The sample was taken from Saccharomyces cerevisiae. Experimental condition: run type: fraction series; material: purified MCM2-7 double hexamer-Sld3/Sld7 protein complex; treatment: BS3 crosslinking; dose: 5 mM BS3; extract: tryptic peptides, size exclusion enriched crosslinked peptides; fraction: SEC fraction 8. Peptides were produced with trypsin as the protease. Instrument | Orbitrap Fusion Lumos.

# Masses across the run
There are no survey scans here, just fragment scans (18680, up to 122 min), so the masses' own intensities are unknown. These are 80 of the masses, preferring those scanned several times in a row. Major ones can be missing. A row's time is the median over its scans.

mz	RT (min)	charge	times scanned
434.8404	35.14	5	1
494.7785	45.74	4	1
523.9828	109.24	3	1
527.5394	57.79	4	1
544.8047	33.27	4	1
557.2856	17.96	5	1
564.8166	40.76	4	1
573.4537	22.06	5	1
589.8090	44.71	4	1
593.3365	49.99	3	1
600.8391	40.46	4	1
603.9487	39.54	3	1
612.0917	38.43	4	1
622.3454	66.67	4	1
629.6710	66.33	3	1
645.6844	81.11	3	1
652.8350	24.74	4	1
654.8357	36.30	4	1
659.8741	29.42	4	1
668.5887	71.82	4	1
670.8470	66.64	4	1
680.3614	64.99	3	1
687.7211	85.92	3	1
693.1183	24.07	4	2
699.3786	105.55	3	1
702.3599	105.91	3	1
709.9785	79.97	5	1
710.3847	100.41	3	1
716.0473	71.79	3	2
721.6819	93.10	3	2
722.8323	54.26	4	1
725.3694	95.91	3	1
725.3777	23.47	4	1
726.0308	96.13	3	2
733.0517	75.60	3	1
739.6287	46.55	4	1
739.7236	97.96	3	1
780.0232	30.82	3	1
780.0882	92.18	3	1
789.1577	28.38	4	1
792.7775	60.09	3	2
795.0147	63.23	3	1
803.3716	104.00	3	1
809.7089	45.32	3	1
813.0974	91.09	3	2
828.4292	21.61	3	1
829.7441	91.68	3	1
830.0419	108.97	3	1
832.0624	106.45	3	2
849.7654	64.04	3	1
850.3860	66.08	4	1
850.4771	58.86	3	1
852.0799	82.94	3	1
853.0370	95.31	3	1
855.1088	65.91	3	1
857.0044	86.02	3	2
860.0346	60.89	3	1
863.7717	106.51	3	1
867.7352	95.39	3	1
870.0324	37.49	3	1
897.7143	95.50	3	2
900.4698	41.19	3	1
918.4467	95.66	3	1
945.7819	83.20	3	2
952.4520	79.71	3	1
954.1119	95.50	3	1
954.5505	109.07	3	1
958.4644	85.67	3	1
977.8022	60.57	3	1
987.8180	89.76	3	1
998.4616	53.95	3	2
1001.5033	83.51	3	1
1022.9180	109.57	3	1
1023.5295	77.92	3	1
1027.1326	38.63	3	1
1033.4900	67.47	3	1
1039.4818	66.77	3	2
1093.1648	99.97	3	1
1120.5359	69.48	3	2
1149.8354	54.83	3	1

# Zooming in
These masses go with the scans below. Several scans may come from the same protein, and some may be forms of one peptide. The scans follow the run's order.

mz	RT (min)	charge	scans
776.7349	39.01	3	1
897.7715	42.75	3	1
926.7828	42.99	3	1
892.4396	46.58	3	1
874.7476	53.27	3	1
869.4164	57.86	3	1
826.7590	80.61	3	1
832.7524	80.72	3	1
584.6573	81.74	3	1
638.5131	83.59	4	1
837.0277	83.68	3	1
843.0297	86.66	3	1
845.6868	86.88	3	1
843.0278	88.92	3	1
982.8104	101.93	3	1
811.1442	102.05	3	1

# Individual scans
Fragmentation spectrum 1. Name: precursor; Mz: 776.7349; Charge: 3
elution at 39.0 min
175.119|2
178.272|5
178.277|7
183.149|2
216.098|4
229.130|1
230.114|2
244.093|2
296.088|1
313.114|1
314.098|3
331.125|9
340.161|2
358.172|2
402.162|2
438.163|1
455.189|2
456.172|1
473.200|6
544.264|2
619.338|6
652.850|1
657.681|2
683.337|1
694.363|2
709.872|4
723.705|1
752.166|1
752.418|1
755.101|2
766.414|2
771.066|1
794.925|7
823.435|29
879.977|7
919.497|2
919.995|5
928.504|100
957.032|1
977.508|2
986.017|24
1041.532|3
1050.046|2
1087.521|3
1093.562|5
Matches:
- AASQDPIGGLNQASGTSLSEIRR (very strong)
Source protein: Minichromosome maintenance protein 5 (MCM5, P29496)
Peak identities: 928.504 is y18^2, 823.435 is y16^2, 986.017 is y19^2, 331.125 is int(SQD), 794.925 is y15^2, 879.977 is y17^2, 473.200 is b5, 919.995 is y18-17^2, 1093.562 is y21^2, 216.098 is int(SQ), 709.872 is y13^2, 1041.532 is y20-17^2, 244.093 is int(QD), 1050.046 is y20^2, 455.189 is b5-18, 766.414 is y14^2, 340.161 is b4-18, 175.119 is y1, 358.172 is b4, 919.497 is y18-18^2, 977.508 is y19-17^2, 402.162 is int(ASQD), 230.114 is b3, 652.850 is y12^2, 771.066 is p-17^3, 313.114 is int(SQD-18), 683.337 is b7, 456.172 is b5-17

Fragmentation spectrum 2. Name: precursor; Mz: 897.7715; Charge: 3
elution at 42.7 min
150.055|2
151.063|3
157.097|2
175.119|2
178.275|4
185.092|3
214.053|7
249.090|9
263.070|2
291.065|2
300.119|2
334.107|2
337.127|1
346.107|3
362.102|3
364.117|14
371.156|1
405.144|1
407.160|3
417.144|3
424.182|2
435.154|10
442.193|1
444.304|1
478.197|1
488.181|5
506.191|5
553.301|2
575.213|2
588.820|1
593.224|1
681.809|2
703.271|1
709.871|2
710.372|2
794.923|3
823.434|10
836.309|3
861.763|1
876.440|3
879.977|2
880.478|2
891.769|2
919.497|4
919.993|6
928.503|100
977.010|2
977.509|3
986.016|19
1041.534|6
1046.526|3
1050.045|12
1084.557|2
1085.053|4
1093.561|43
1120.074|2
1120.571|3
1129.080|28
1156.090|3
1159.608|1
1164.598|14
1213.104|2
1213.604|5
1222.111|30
Against scan 1, the neutral mass is about 363.11 Da heavier. Recurring here: that scan's y13^2, y15^2, y16^2, y17^2, y18^2, y19^2, y20^2 and y21^2. Shifted by that mass: scan 1's b3 to 593.224 (b6 here), b5 to 836.309 (b8 here).
Matches:
- TM[+15.9949]DAASQDPIGGLNQASGTSLSEIRR (very strong)
Source protein: Minichromosome maintenance protein 5 (MCM5, P29496)
Peak identities: 928.503 is y18^2, 1093.561 is y21^2, 1222.111 is y24^2, 1129.080 is y22^2, 986.016 is y19^2, 364.117 is b3, 1164.598 is y23^2, 1050.045 is y20^2, 435.154 is b4, 823.434 is y16^2, 249.090 is b2, 1041.534 is y20-17^2, 919.993 is y18-17^2, 506.191 is b5, 488.181 is b5-18, 1213.604 is y24-17^2, 1085.053 is y21-17^2, 919.497 is y18-18^2, 876.440 is p-64^3, 836.309 is b8, 794.923 is y15^2, 407.160 is a4, 185.092 is b2-64, 1120.571 is y22-17^2, 417.144 is b4-18, 977.509 is y19-17^2, 1156.090 is y23-17^2, 346.107 is b3-18, 334.107 is int(M[+15.9949]DA), 1213.104 is y24-18^2, 175.119 is y1, 300.119 is b3-64, 880.478 is y17^2+i, 553.301 is y10^2, 263.070 is int(M[+15.9949]D), 710.372 is y13^2+i, 891.769 is p-18^3, 709.871 is y13^2, 1120.074 is y22-18^2, 977.010 is y19-18^2, 575.213 is b6-18, 1084.557 is y21-18^2, 879.977 is y17^2, 478.197 is a5, 444.304 is y3, 1159.608 is y11-17, 371.156 is b4-64, 593.224 is b6, 588.820 is y11^2, 405.144 is int(M[+15.9949]DAA), 442.193 is b5-64, 703.271 is b7-18

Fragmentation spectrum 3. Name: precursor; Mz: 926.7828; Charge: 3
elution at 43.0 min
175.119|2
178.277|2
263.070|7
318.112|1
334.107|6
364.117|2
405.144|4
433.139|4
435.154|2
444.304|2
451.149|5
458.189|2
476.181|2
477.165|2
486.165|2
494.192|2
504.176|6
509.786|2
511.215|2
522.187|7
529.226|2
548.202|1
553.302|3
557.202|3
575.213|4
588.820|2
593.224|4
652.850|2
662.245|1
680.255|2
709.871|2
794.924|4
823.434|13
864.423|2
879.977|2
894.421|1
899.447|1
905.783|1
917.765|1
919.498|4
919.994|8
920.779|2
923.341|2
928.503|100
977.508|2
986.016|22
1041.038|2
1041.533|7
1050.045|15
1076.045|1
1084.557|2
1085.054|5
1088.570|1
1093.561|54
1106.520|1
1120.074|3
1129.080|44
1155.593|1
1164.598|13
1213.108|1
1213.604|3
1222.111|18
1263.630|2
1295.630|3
Relative to scan 2, this peptide measures about 87.03 Da heavier. Shared peaks include scan 2's y17^2, y18^2, y19^2, y20^2, y21^2, y22^2, y23^2 and y24^2. Moved by the same mass: that scan's b3 to 451.149 (b4 here), b4 to 522.187 (b5 here), b5 to 593.224 (b6 here), b6 to 680.255 (b7 here), b8 to 923.341 (b9 here).
Matches:
- STM[+15.9949]DAASQDPIGGLNQASGTSLSEIRR (very strong)
Source protein: Minichromosome maintenance protein 5 (MCM5, P29496)
Peak identities: 928.503 is y18^2, 1093.561 is y21^2, 1129.080 is y22^2, 986.016 is y19^2, 1222.111 is y24^2, 1050.045 is y20^2, 1164.598 is y23^2, 823.434 is y16^2, 919.994 is y18-17^2, 1041.533 is y20-17^2, 263.070 is int(M[+15.9949]D), 522.187 is b5, 334.107 is int(M[+15.9949]DA), 504.176 is b5-18, 451.149 is b4, 1085.054 is y21-17^2, 593.224 is b6, 405.144 is int(M[+15.9949]DAA), 433.139 is b4-18, 575.213 is b6-18, 794.924 is y15^2, 919.498 is y18-18^2, 1120.074 is y22-18^2, 1295.630 is y25^2, 553.302 is y10^2, 1213.604 is y24-17^2, 1084.557 is y21-18^2, 588.820 is y11^2, 1263.630 is y25-64^2, 709.871 is y13^2, 494.192 is a5, 175.119 is y1, 879.977 is y17^2, 920.779 is p-18^3, 977.508 is y19-17^2, 458.189 is b5-64, 529.226 is b6-64, 923.341 is b9, 680.255 is b7, 1041.038 is y20-18^2, 652.850 is y12^2, 509.786 is y9^2, 364.117 is int(TM[+15.9949]D), 444.304 is y3, 435.154 is int(TM[+15.9949]DA), 318.112 is b3-18, 1088.570 is y10-17, 1213.108 is y24-18^2, 662.245 is b7-18, 1155.593 is y23-18^2

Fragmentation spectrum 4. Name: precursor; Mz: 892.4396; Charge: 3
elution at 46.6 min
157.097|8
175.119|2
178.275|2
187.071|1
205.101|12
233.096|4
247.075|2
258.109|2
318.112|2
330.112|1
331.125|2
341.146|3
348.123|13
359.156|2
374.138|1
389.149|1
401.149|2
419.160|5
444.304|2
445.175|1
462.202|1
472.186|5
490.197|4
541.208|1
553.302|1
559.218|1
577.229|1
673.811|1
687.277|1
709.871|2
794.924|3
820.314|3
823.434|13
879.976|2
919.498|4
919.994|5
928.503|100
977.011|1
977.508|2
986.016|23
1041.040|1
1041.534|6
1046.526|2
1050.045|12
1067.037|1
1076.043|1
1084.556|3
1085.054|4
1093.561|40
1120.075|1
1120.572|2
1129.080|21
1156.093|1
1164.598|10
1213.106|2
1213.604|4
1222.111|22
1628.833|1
Relative to scan 2, the neutral mass is about 16.00 Da lighter. The peaks in common include that scan's y17^2, y18^2, y19^2, y20^2, y21^2, y22^2, y23^2 and y24^2. Shifted by that mass: scan 2's b2 to 233.096, b3 to 348.123, b4 to 419.160, b5 to 490.197, b6 to 577.229.
Matches:
- TMDAASQDPIGGLNQASGTSLSEIRR (very strong)
Source protein: Minichromosome maintenance protein 5 (MCM5, P29496)
Peak identities: 928.503 is y18^2, 1093.561 is y21^2, 986.016 is y19^2, 1222.111 is y24^2, 1129.080 is y22^2, 348.123 is b3, 823.434 is y16^2, 205.101 is a2, 1050.045 is y20^2, 1164.598 is y23^2, 1041.534 is y20-17^2, 919.994 is y18-17^2, 419.160 is b4, 472.186 is b5-18, 233.096 is b2, 1085.054 is y21-17^2, 490.197 is b5, 1213.604 is y24-17^2, 919.498 is y18-18^2, 794.924 is y15^2, 820.314 is b8, 341.146 is int(QDP), 1084.556 is y21-18^2, 977.508 is y19-17^2, 175.119 is y1, 1120.572 is y22-17^2, 709.871 is y13^2, 879.976 is y17^2, 258.109 is int(DAA), 318.112 is int(MDA), 401.149 is b4-18, 1213.106 is y24-18^2, 444.304 is y3, 247.075 is int(MD), 331.125 is int(SQD), 187.071 is int(DA), 977.011 is y19-18^2, 1156.093 is y23-17^2, 559.218 is b6-18, 462.202 is a5, 1120.075 is y22-18^2, 577.229 is b6, 330.112 is b3-18, 389.149 is int(MDAA), 687.277 is b7-18, 1041.040 is y20-18^2, 1628.833 is y16-17, 553.302 is y10^2

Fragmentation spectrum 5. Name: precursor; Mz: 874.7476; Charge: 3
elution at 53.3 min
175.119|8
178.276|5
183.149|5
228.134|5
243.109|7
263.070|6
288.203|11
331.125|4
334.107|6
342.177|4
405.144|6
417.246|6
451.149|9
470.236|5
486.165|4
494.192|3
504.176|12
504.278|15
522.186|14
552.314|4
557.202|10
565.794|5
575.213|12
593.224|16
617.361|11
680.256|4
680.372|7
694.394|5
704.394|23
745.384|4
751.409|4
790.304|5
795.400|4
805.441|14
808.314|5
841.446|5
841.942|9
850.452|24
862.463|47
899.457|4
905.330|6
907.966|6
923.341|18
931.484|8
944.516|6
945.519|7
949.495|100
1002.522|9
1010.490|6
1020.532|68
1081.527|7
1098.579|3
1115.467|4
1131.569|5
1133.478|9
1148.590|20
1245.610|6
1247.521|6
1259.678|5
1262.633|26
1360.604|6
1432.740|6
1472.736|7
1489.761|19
Against scan 3, this peptide measures about 156.11 Da lighter. Shared peaks include that scan's b4, b5, b6, b7, b9 and y1. Shifted by that mass, divided by the ion's charge: scan 3's y3 to 288.203 (y2 here), y16^2 to 745.384 (y15^2 here), y18^2 to 850.452 (y17^2 here), y19^2 to 907.966 (y18^2 here).
Matches:
- STM[+15.9949]DAASQDPIGGLNQASGTSLSEIR (very strong)
Source protein: Minichromosome maintenance protein 5 (MCM5, P29496)
Peak identities: 949.495 is y9, 1020.532 is y10, 862.463 is y8, 1262.633 is y12, 850.452 is y17^2, 704.394 is y6, 1148.590 is y11, 1489.761 is y15, 923.341 is b9, 593.224 is b6, 504.278 is y4, 522.186 is b5, 805.441 is y7, 575.213 is b6-18, 504.176 is b5-18, 288.203 is y2, 617.361 is y5, 451.149 is b4, 841.942 is y17-17^2, 1133.478 is b11, 1002.522 is y10-18, 931.484 is y9-18, 175.119 is y1, 243.109 is int(NQ), 1472.736 is y15-17, 405.144 is int(M[+15.9949]DAA), 1245.610 is y12-17, 905.330 is b9-18, 1432.740 is y14, 263.070 is int(M[+15.9949]D), 334.107 is int(M[+15.9949]DA), 907.966 is y18^2, 417.246 is y3, 1247.521 is b13, 1360.604 is b14, 790.304 is b8-18, 228.134 is int(LN), 841.446 is y17-18^2, 565.794 is y11-18^2, 808.314 is b8, 1131.569 is y11-17, 552.314 is int(PIGGLN), 680.256 is b7, 899.457 is y18-17^2, 1115.467 is b11-18, 342.177 is int(GGLN), 331.125 is int(SQD), 745.384 is y15^2, 494.192 is a5

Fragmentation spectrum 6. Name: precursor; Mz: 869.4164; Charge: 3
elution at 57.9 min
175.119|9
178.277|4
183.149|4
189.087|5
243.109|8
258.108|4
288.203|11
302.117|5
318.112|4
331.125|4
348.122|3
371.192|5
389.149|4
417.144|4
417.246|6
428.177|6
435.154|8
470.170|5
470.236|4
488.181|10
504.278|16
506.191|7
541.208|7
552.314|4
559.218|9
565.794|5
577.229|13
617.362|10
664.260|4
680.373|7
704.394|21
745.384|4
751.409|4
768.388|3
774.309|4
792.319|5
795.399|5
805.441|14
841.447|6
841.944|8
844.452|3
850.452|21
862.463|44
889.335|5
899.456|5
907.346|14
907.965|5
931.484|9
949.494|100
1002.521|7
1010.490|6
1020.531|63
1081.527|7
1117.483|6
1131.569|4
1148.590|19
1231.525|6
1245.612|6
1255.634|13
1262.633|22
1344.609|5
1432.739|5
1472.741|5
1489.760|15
Relative to scan 5, this peptide measures about 15.99 Da lighter. Shared peaks include scan 5's y10, y11, y12, y14, y15, y15^2, y17^2 and y18^2. Moved by the same mass: that scan's b4 to 435.154, b5 to 506.191, b6 to 577.229, b7 to 664.260, b8 to 792.319.
Matches:
- STMDAASQDPIGGLNQASGTSLSEIR (very strong)
Source protein: Minichromosome maintenance protein 5 (MCM5, P29496)
Peak identities: 949.494 is y9, 1020.531 is y10, 862.463 is y8, 1262.633 is y12, 850.452 is y17^2, 704.394 is y6, 1148.590 is y11, 504.278 is y4, 1489.760 is y15, 907.346 is b9, 805.441 is y7, 577.229 is b6, 288.203 is y2, 617.362 is y5, 488.181 is b5-18, 559.218 is b6-18, 931.484 is y9-18, 175.119 is y1, 435.154 is b4, 841.944 is y17-17^2, 243.109 is int(NQ), 506.191 is b5, 1002.521 is y10-18, 1117.483 is b11, 841.447 is y17-18^2, 1231.525 is b13, 1245.612 is y12-17, 417.246 is y3, 428.177 is int(SQDP), 889.335 is b9-18, 792.319 is b8, 565.794 is y11-18^2, 1472.741 is y15-17, 899.456 is y18-17^2, 907.965 is y18^2, 302.117 is b3-18, 189.087 is b2, 1344.609 is b14, 1432.739 is y14, 664.260 is b7, 1131.569 is y11-17, 552.314 is int(PIGGLN), 318.112 is int(MDA), 389.149 is int(MDAA), 774.309 is b8-18, 417.144 is b4-18, 331.125 is int(SQD), 258.108 is int(DAA), 745.384 is y15^2, 844.452 is y8-18, 348.122 is int(TMD)

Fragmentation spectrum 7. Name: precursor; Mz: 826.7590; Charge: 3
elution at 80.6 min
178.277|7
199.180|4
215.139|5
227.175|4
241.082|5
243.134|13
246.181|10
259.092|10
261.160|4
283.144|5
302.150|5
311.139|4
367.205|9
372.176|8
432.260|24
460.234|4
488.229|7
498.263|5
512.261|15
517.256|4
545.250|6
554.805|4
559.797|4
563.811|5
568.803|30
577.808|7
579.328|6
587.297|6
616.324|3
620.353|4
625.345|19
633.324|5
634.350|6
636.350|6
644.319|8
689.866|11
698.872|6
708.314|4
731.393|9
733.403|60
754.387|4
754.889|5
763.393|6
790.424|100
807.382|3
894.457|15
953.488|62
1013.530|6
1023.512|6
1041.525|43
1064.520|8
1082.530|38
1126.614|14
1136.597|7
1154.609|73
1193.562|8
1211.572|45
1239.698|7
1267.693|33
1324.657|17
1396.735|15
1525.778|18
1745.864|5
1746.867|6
Matches:
- IHNTSRGQEIIFEITSFTQEK (strong)
Source protein: eIF-2-alpha kinase GCN2 (GCN2, P15442)
Peak identities: 953.488 is y8, 1211.572 is y10-18, 1082.530 is y9, 568.803 is b10^2, 625.345 is b11^2, 1525.778 is b13, 1324.657 is y11-18, 1396.735 is b12, 894.457 is b8, 512.261 is b9^2, 689.866 is b12-18^2, 1064.520 is y9-18, 1136.597 is b10, 488.229 is y4-17, 698.872 is b12^2, 763.393 is b13^2, 1023.512 is b9, 754.889 is b13-17^2, 754.387 is b13-18^2, 559.797 is b10-18^2, 616.324 is b11-18^2

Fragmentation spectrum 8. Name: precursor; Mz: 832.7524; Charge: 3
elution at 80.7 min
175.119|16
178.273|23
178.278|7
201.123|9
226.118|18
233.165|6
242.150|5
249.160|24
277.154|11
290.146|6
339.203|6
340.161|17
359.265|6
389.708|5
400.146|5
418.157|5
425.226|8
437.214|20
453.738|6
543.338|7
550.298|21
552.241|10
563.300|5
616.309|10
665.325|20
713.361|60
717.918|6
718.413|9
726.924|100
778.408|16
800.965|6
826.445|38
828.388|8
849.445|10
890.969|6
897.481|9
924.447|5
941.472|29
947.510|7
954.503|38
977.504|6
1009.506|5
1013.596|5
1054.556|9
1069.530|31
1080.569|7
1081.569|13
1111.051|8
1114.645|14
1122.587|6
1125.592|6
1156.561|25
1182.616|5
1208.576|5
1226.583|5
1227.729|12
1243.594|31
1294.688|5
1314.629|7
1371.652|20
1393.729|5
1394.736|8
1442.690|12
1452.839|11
Matches:
- YLPQNPDIIAGASSDGAIYIFDR (very strong)
Source protein: Histone-binding protein MSI1 (MSI1, P13712)
Peak identities: 713.361 is b6, 954.503 is y8, 826.445 is y6, 1243.594 is y11, 1069.530 is y9, 941.472 is b8, 1156.561 is y10, 249.160 is a2, 550.298 is y4, 665.325 is int(PQNPDI), 437.214 is y3, 1371.652 is y13, 226.118 is int(PQ), 340.161 is int(PQN), 175.119 is y1, 1442.690 is y14, 277.154 is b2, 616.309 is b5, 552.241 is int(PQNPD), 897.481 is y7, 1054.556 is b9, 828.388 is b7, 1314.629 is y12, 339.203 is int(LPQ), 1125.592 is b10, 290.146 is y2, 924.447 is b8-17, 1182.616 is b11, 242.150 is int(IAG)

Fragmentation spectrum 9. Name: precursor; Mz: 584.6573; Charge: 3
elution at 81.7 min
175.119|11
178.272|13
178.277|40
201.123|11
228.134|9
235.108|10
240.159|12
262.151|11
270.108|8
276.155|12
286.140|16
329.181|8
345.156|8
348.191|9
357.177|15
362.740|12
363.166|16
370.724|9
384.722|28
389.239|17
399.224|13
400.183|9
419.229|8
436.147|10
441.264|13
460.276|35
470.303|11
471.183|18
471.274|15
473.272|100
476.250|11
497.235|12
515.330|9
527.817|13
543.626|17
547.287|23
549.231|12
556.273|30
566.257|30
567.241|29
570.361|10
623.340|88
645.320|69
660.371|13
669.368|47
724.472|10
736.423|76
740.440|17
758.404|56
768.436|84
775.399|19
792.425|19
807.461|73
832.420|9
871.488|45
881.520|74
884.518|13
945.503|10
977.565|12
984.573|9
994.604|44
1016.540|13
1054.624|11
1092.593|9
Matches:
- FSQLALDK[+42.0106]ALYALEK (strong)
Source protein: Minichromosome maintenance protein 5 (MCM5, P29496)
Peak identities: 623.340 is y5, 736.423 is y6, 807.461 is y7, 460.276 is y4, 547.287 is b5, 775.399 is b7, 389.239 is y3, 363.166 is b3, 357.177 is int(DK[+42.0106]A), 1016.540 is b9, 660.371 is b6, 399.224 is int(LDK[+42.0106]), 977.565 is y8, 276.155 is y2, 476.250 is b4, 235.108 is b2, 945.503 is b8, 348.191 is int(ALY), 1092.593 is y9, 329.181 is int(SQL), 345.156 is b3-18, 419.229 is int(ALYA)

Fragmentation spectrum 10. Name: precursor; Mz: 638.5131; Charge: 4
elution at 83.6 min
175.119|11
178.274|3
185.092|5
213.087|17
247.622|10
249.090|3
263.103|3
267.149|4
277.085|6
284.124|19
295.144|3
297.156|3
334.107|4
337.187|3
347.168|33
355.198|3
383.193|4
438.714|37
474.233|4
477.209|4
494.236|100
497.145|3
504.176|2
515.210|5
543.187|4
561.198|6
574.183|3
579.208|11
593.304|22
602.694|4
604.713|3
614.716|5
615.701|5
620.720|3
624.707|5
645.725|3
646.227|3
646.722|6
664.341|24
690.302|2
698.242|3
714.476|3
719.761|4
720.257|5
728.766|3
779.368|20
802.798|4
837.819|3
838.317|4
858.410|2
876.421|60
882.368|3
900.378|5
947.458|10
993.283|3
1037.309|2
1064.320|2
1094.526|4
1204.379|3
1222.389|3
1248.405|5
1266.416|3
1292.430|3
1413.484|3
Matches:
- M[+15.9949]EGSTGFDGDATTFFAPDAVFGDR, carrying an aluminium ion in place of three protons (+23.958 Da) at an undetermined site (strong)
Source protein: DNA replication licensing factor MCM3 (MCM3, P24279)
Peak identities: 494.236 is y4, 876.421 is y8, 438.714 is y8^2, 347.168 is y3, 664.341 is y6, 593.304 is y5, 779.368 is y7, 284.124 is int(APD), 213.087 is b2-64, 579.208 is b6, 175.119 is y1, 247.622 is y4^2, 947.458 is y9, 561.198 is b6-18, 277.085 is b2, 515.210 is b6-64, 383.193 is int(PDAV), 1094.526 is y10, 474.233 is y9^2, 334.107 is b3, 477.209 is y4-17, 267.149 is int(FF-28), 1292.430 is b13-18, 249.090 is a2, 297.156 is y5^2, 295.144 is int(FF), 858.410 is y8-18, 1037.309 is b10, 504.176 is b5-18

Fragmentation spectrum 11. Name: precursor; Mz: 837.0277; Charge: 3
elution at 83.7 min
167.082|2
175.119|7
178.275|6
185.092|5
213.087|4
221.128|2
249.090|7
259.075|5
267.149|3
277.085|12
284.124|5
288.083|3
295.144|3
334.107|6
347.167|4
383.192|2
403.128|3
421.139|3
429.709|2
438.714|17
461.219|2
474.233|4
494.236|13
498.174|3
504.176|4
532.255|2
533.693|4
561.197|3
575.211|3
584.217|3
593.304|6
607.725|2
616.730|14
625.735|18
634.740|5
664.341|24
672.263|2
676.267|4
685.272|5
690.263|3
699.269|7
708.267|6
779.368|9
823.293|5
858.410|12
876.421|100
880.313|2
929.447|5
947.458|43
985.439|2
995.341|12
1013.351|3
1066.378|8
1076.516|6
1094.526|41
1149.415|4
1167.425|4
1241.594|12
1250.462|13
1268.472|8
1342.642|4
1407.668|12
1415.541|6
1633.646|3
Compared with scan 10, the neutral mass is about 41.96 Da lighter. Recurring here: that scan's y5, y6, y7, y8, y8^2, y9, y9^2 and y10. Moved by the same mass: that scan's b10 to 995.341.
Matches:
- M[+15.9949]EGST[-18.0106]GFDGDATTFFAPDAVFGDR (moderate)
Source protein: DNA replication licensing factor MCM3 (MCM3, P24279), if the peptide is right
Peak identities: 876.421 is y8, 947.458 is y9, 1094.526 is y10, 664.341 is y6, 438.714 is y8^2, 1250.462 is b13-18, 494.236 is y4, 1241.594 is y11, 995.341 is b10, 858.410 is y8-18, 277.085 is b2, 779.368 is y7, 1066.378 is b11, 1268.472 is b13, 249.090 is a2, 175.119 is y1, 708.267 is b7, 1415.541 is b14, 334.107 is b3, 593.304 is y5, 1076.516 is y10-18, 259.075 is b2-18, 929.447 is y9-18, 284.124 is int(APD), 823.293 is b8, 213.087 is b2-64, 347.167 is y3, 1167.425 is b12, 1149.415 is b12-18, 1342.642 is y12, 474.233 is y9^2, 504.176 is b5, 288.083 is int(DGD), 421.139 is b4, 267.149 is int(FF-28), 1633.646 is b16, 403.128 is b4-18, 561.197 is b6, 295.144 is int(FF), 383.192 is int(PDAV), 429.709 is y8-18^2, 880.313 is b9

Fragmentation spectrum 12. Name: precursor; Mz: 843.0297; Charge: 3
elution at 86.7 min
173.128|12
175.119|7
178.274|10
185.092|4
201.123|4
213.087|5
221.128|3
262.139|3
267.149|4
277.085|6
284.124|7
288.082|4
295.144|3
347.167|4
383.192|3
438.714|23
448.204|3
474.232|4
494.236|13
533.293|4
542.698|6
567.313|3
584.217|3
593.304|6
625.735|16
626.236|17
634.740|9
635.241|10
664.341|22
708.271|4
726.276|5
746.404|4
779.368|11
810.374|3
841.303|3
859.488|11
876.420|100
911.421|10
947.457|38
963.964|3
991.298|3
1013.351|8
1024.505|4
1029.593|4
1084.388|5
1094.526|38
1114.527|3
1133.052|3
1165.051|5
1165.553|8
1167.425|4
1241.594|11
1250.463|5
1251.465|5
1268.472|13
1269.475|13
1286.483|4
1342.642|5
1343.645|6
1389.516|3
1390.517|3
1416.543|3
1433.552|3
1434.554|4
Compared with scan 10, the neutral mass is about 23.96 Da lighter. Shared peaks include that scan's y5, y6, y7, y8, y8^2, y9, y9^2 and y10. Moved by the same mass: scan 10's b10 to 1013.351.
Matches:
- M[+15.9949]EGSTGFDGDATTFFAPDAVFGDR (very strong)
Source protein: DNA replication licensing factor MCM3 (MCM3, P24279)
Peak identities: 876.420 is y8, 947.457 is y9, 1094.526 is y10, 438.714 is y8^2, 664.341 is y6, 1269.475 is b13-18+i, 1268.472 is b13-18, 494.236 is y4, 1241.594 is y11, 779.368 is y7, 1013.351 is b10, 175.119 is y1, 284.124 is int(APD), 1343.645 is y12+i, 277.085 is b2, 593.304 is y5, 1342.642 is y12, 213.087 is b2-64, 726.276 is b7, 1084.388 is b11, 347.167 is y3, 474.232 is y9^2, 1167.425 is b12-18, 267.149 is int(FF-28), 1434.554 is b14+i, 1286.483 is b13, 288.082 is int(DGD), 708.271 is b7-18, 841.303 is b8, 295.144 is int(FF), 1433.552 is b14, 383.192 is int(PDAV)

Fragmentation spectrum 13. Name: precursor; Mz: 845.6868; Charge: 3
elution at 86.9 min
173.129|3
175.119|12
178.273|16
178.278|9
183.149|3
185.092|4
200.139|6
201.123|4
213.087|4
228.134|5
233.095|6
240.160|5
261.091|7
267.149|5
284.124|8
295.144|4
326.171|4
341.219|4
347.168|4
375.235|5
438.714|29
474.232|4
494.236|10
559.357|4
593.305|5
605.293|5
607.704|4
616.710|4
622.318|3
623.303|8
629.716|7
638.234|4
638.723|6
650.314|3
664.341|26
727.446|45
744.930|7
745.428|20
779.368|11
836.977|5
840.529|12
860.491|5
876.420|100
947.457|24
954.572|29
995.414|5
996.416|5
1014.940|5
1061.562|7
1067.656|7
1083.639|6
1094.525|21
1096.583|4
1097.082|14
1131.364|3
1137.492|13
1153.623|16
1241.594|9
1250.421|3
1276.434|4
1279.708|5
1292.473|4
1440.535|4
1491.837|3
Matches:
- MEGSTGFDGDATTFFAPDAVFGDR + an aluminium ion in place of three protons (+23.958 Da) (site open) (weak)
Source protein: DNA replication licensing factor MCM3 (MCM3, P24279), if the peptide is right
Peak identities: 876.420 is y8, 438.714 is y8^2, 664.341 is y6, 947.457 is y9, 1094.525 is y10, 175.119 is y1, 779.368 is y7, 494.236 is y4, 1241.594 is y11, 284.124 is int(APD), 261.091 is b2, 233.095 is a2, 267.149 is int(FF-28), 593.305 is y5, 474.232 is y9^2, 347.168 is y3, 185.092 is int(PD-28), 1276.434 is b13-18, 295.144 is int(FF), 213.087 is int(PD)

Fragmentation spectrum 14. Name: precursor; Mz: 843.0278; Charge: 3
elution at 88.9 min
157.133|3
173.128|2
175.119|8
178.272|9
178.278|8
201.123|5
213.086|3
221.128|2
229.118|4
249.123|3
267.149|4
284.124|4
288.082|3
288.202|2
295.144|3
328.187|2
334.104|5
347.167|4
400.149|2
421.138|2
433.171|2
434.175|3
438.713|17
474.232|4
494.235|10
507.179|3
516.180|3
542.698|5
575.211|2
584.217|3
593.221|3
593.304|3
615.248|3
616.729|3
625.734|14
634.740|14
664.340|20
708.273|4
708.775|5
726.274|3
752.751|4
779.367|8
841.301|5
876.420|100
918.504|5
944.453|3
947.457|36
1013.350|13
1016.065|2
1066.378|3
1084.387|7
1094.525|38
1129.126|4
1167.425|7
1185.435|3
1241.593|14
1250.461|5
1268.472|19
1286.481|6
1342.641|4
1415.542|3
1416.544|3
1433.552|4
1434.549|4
Same precursor as scan 12, but 2 min later. The peaks in common include scan 12's y7, y8, y8^2, y9, y9^2, y10, y11 and y12.
Matches:
- M[+15.9949]EGSTGFDGDATTFFAPDAVFGDR (very strong)
Source protein: DNA replication licensing factor MCM3 (MCM3, P24279)
Peak identities: 876.420 is y8, 1094.525 is y10, 947.457 is y9, 664.340 is y6, 1268.472 is b13-18, 438.713 is y8^2, 1241.593 is y11, 1013.350 is b10, 494.235 is y4, 175.119 is y1, 779.367 is y7, 1084.387 is b11, 1167.425 is b12-18, 1286.481 is b13, 841.301 is b8, 334.104 is b3, 284.124 is int(APD), 267.149 is int(FF-28), 1342.641 is y12, 347.167 is y3, 474.232 is y9^2, 1434.549 is b14+i, 1433.552 is b14, 213.086 is b2-64, 726.274 is b7, 1416.544 is b14-18+i, 593.304 is y5, 1185.435 is b12, 1415.542 is b14-18, 249.123 is int(TF), 295.144 is int(FF), 1066.378 is b11-18, 288.082 is int(DGD), 421.138 is b4, 221.128 is int(TF-28)

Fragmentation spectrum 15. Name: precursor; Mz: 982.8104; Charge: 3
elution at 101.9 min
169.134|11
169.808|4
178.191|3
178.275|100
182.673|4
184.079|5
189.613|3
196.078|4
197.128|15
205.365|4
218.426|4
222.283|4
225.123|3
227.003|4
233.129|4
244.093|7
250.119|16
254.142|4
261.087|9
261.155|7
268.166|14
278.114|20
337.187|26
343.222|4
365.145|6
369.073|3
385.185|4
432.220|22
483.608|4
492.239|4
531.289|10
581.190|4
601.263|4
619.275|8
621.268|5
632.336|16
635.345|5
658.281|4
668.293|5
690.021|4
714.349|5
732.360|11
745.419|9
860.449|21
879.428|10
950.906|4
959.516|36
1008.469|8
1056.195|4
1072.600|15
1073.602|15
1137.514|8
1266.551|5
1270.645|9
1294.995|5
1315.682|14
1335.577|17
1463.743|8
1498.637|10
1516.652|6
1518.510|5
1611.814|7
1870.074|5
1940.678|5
Matches:
- NYSPYYN[+0.9840]TIDDLK[+42.0106]DQIVDLTVGNNK isolated at M+1 (weak)
- NYSPYYNTIDDLK[+42.0106]DQIVDLTVGNNK isolated at M+2 (very weak)
Peak identities for the leading candidate: 959.516 is y9, 432.220 is y4, 860.449 is y8, 278.114 is b2, 250.119 is a2, 632.336 is y6, 1073.602 is y10+i, 1072.600 is y10, 1315.682 is y12, 531.289 is y5, 261.087 is b2-17, 745.419 is y7, 261.155 is y2, 365.145 is b3, 385.185 is int(VGNN)

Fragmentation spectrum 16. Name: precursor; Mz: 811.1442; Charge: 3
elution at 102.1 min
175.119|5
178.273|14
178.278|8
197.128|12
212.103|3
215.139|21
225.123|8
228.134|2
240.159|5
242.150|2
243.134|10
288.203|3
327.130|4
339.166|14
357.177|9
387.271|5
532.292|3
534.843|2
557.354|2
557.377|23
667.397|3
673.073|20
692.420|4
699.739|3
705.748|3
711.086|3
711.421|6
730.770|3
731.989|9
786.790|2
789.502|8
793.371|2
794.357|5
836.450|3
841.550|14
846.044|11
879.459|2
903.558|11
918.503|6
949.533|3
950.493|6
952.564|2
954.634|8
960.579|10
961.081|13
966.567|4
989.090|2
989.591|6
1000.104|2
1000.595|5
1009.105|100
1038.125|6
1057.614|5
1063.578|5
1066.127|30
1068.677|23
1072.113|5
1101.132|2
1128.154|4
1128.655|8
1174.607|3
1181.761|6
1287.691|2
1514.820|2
Matches: not identified

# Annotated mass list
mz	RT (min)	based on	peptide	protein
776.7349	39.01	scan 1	AASQDPIGGLNQASGTSLSEIRR	MCM5
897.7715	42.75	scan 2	TM[+15.9949]DAASQDPIGGLNQASGTSLSEIRR	MCM5
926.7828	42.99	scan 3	STM[+15.9949]DAASQDPIGGLNQASGTSLSEIRR	MCM5
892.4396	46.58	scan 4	TMDAASQDPIGGLNQASGTSLSEIRR	MCM5
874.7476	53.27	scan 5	STM[+15.9949]DAASQDPIGGLNQASGTSLSEIR	MCM5
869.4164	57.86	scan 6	STMDAASQDPIGGLNQASGTSLSEIR	MCM5
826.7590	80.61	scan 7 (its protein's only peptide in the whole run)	IHNTSRGQEIIFEITSFTQEK	GCN2 (rests on one peptide)
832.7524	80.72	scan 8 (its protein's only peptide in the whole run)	YLPQNPDIIAGASSDGAIYIFDR	MSI1 (rests on one peptide)
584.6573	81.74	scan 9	FSQLALDK[+42.0106]ALYALEK	MCM5
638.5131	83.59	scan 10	M[+15.9949]EGSTGFDGDATTFFAPDAVFGDR with an aluminium ion in place of three protons (+23.958 Da) (unlocalised)	MCM3
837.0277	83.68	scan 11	M[+15.9949]EGST[-18.0106]GFDGDATTFFAPDAVFGDR (uncertain)	MCM3, if the peptide is right
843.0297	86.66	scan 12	M[+15.9949]EGSTGFDGDATTFFAPDAVFGDR	MCM3
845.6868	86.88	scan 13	MEGSTGFDGDATTFFAPDAVFGDR with an aluminium ion in place of three protons (+23.958 Da); the site is not settled (only a guess)	MCM3, if the peptide is right
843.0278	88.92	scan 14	M[+15.9949]EGSTGFDGDATTFFAPDAVFGDR	MCM3
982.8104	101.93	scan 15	NYSPYYN[+0.9840]TIDDLK[+42.0106]DQIVDLTVGNNK isolated at M+1 (uncertain)	-
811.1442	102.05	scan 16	no label	-

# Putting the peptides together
- Scans 1, 2, 3, 4, 5, 6 and 9: 5 peptides of Minichromosome maintenance protein 5 (MCM5, P29496). These scans cover residues 687-713 and 743-757 of its 775 residues.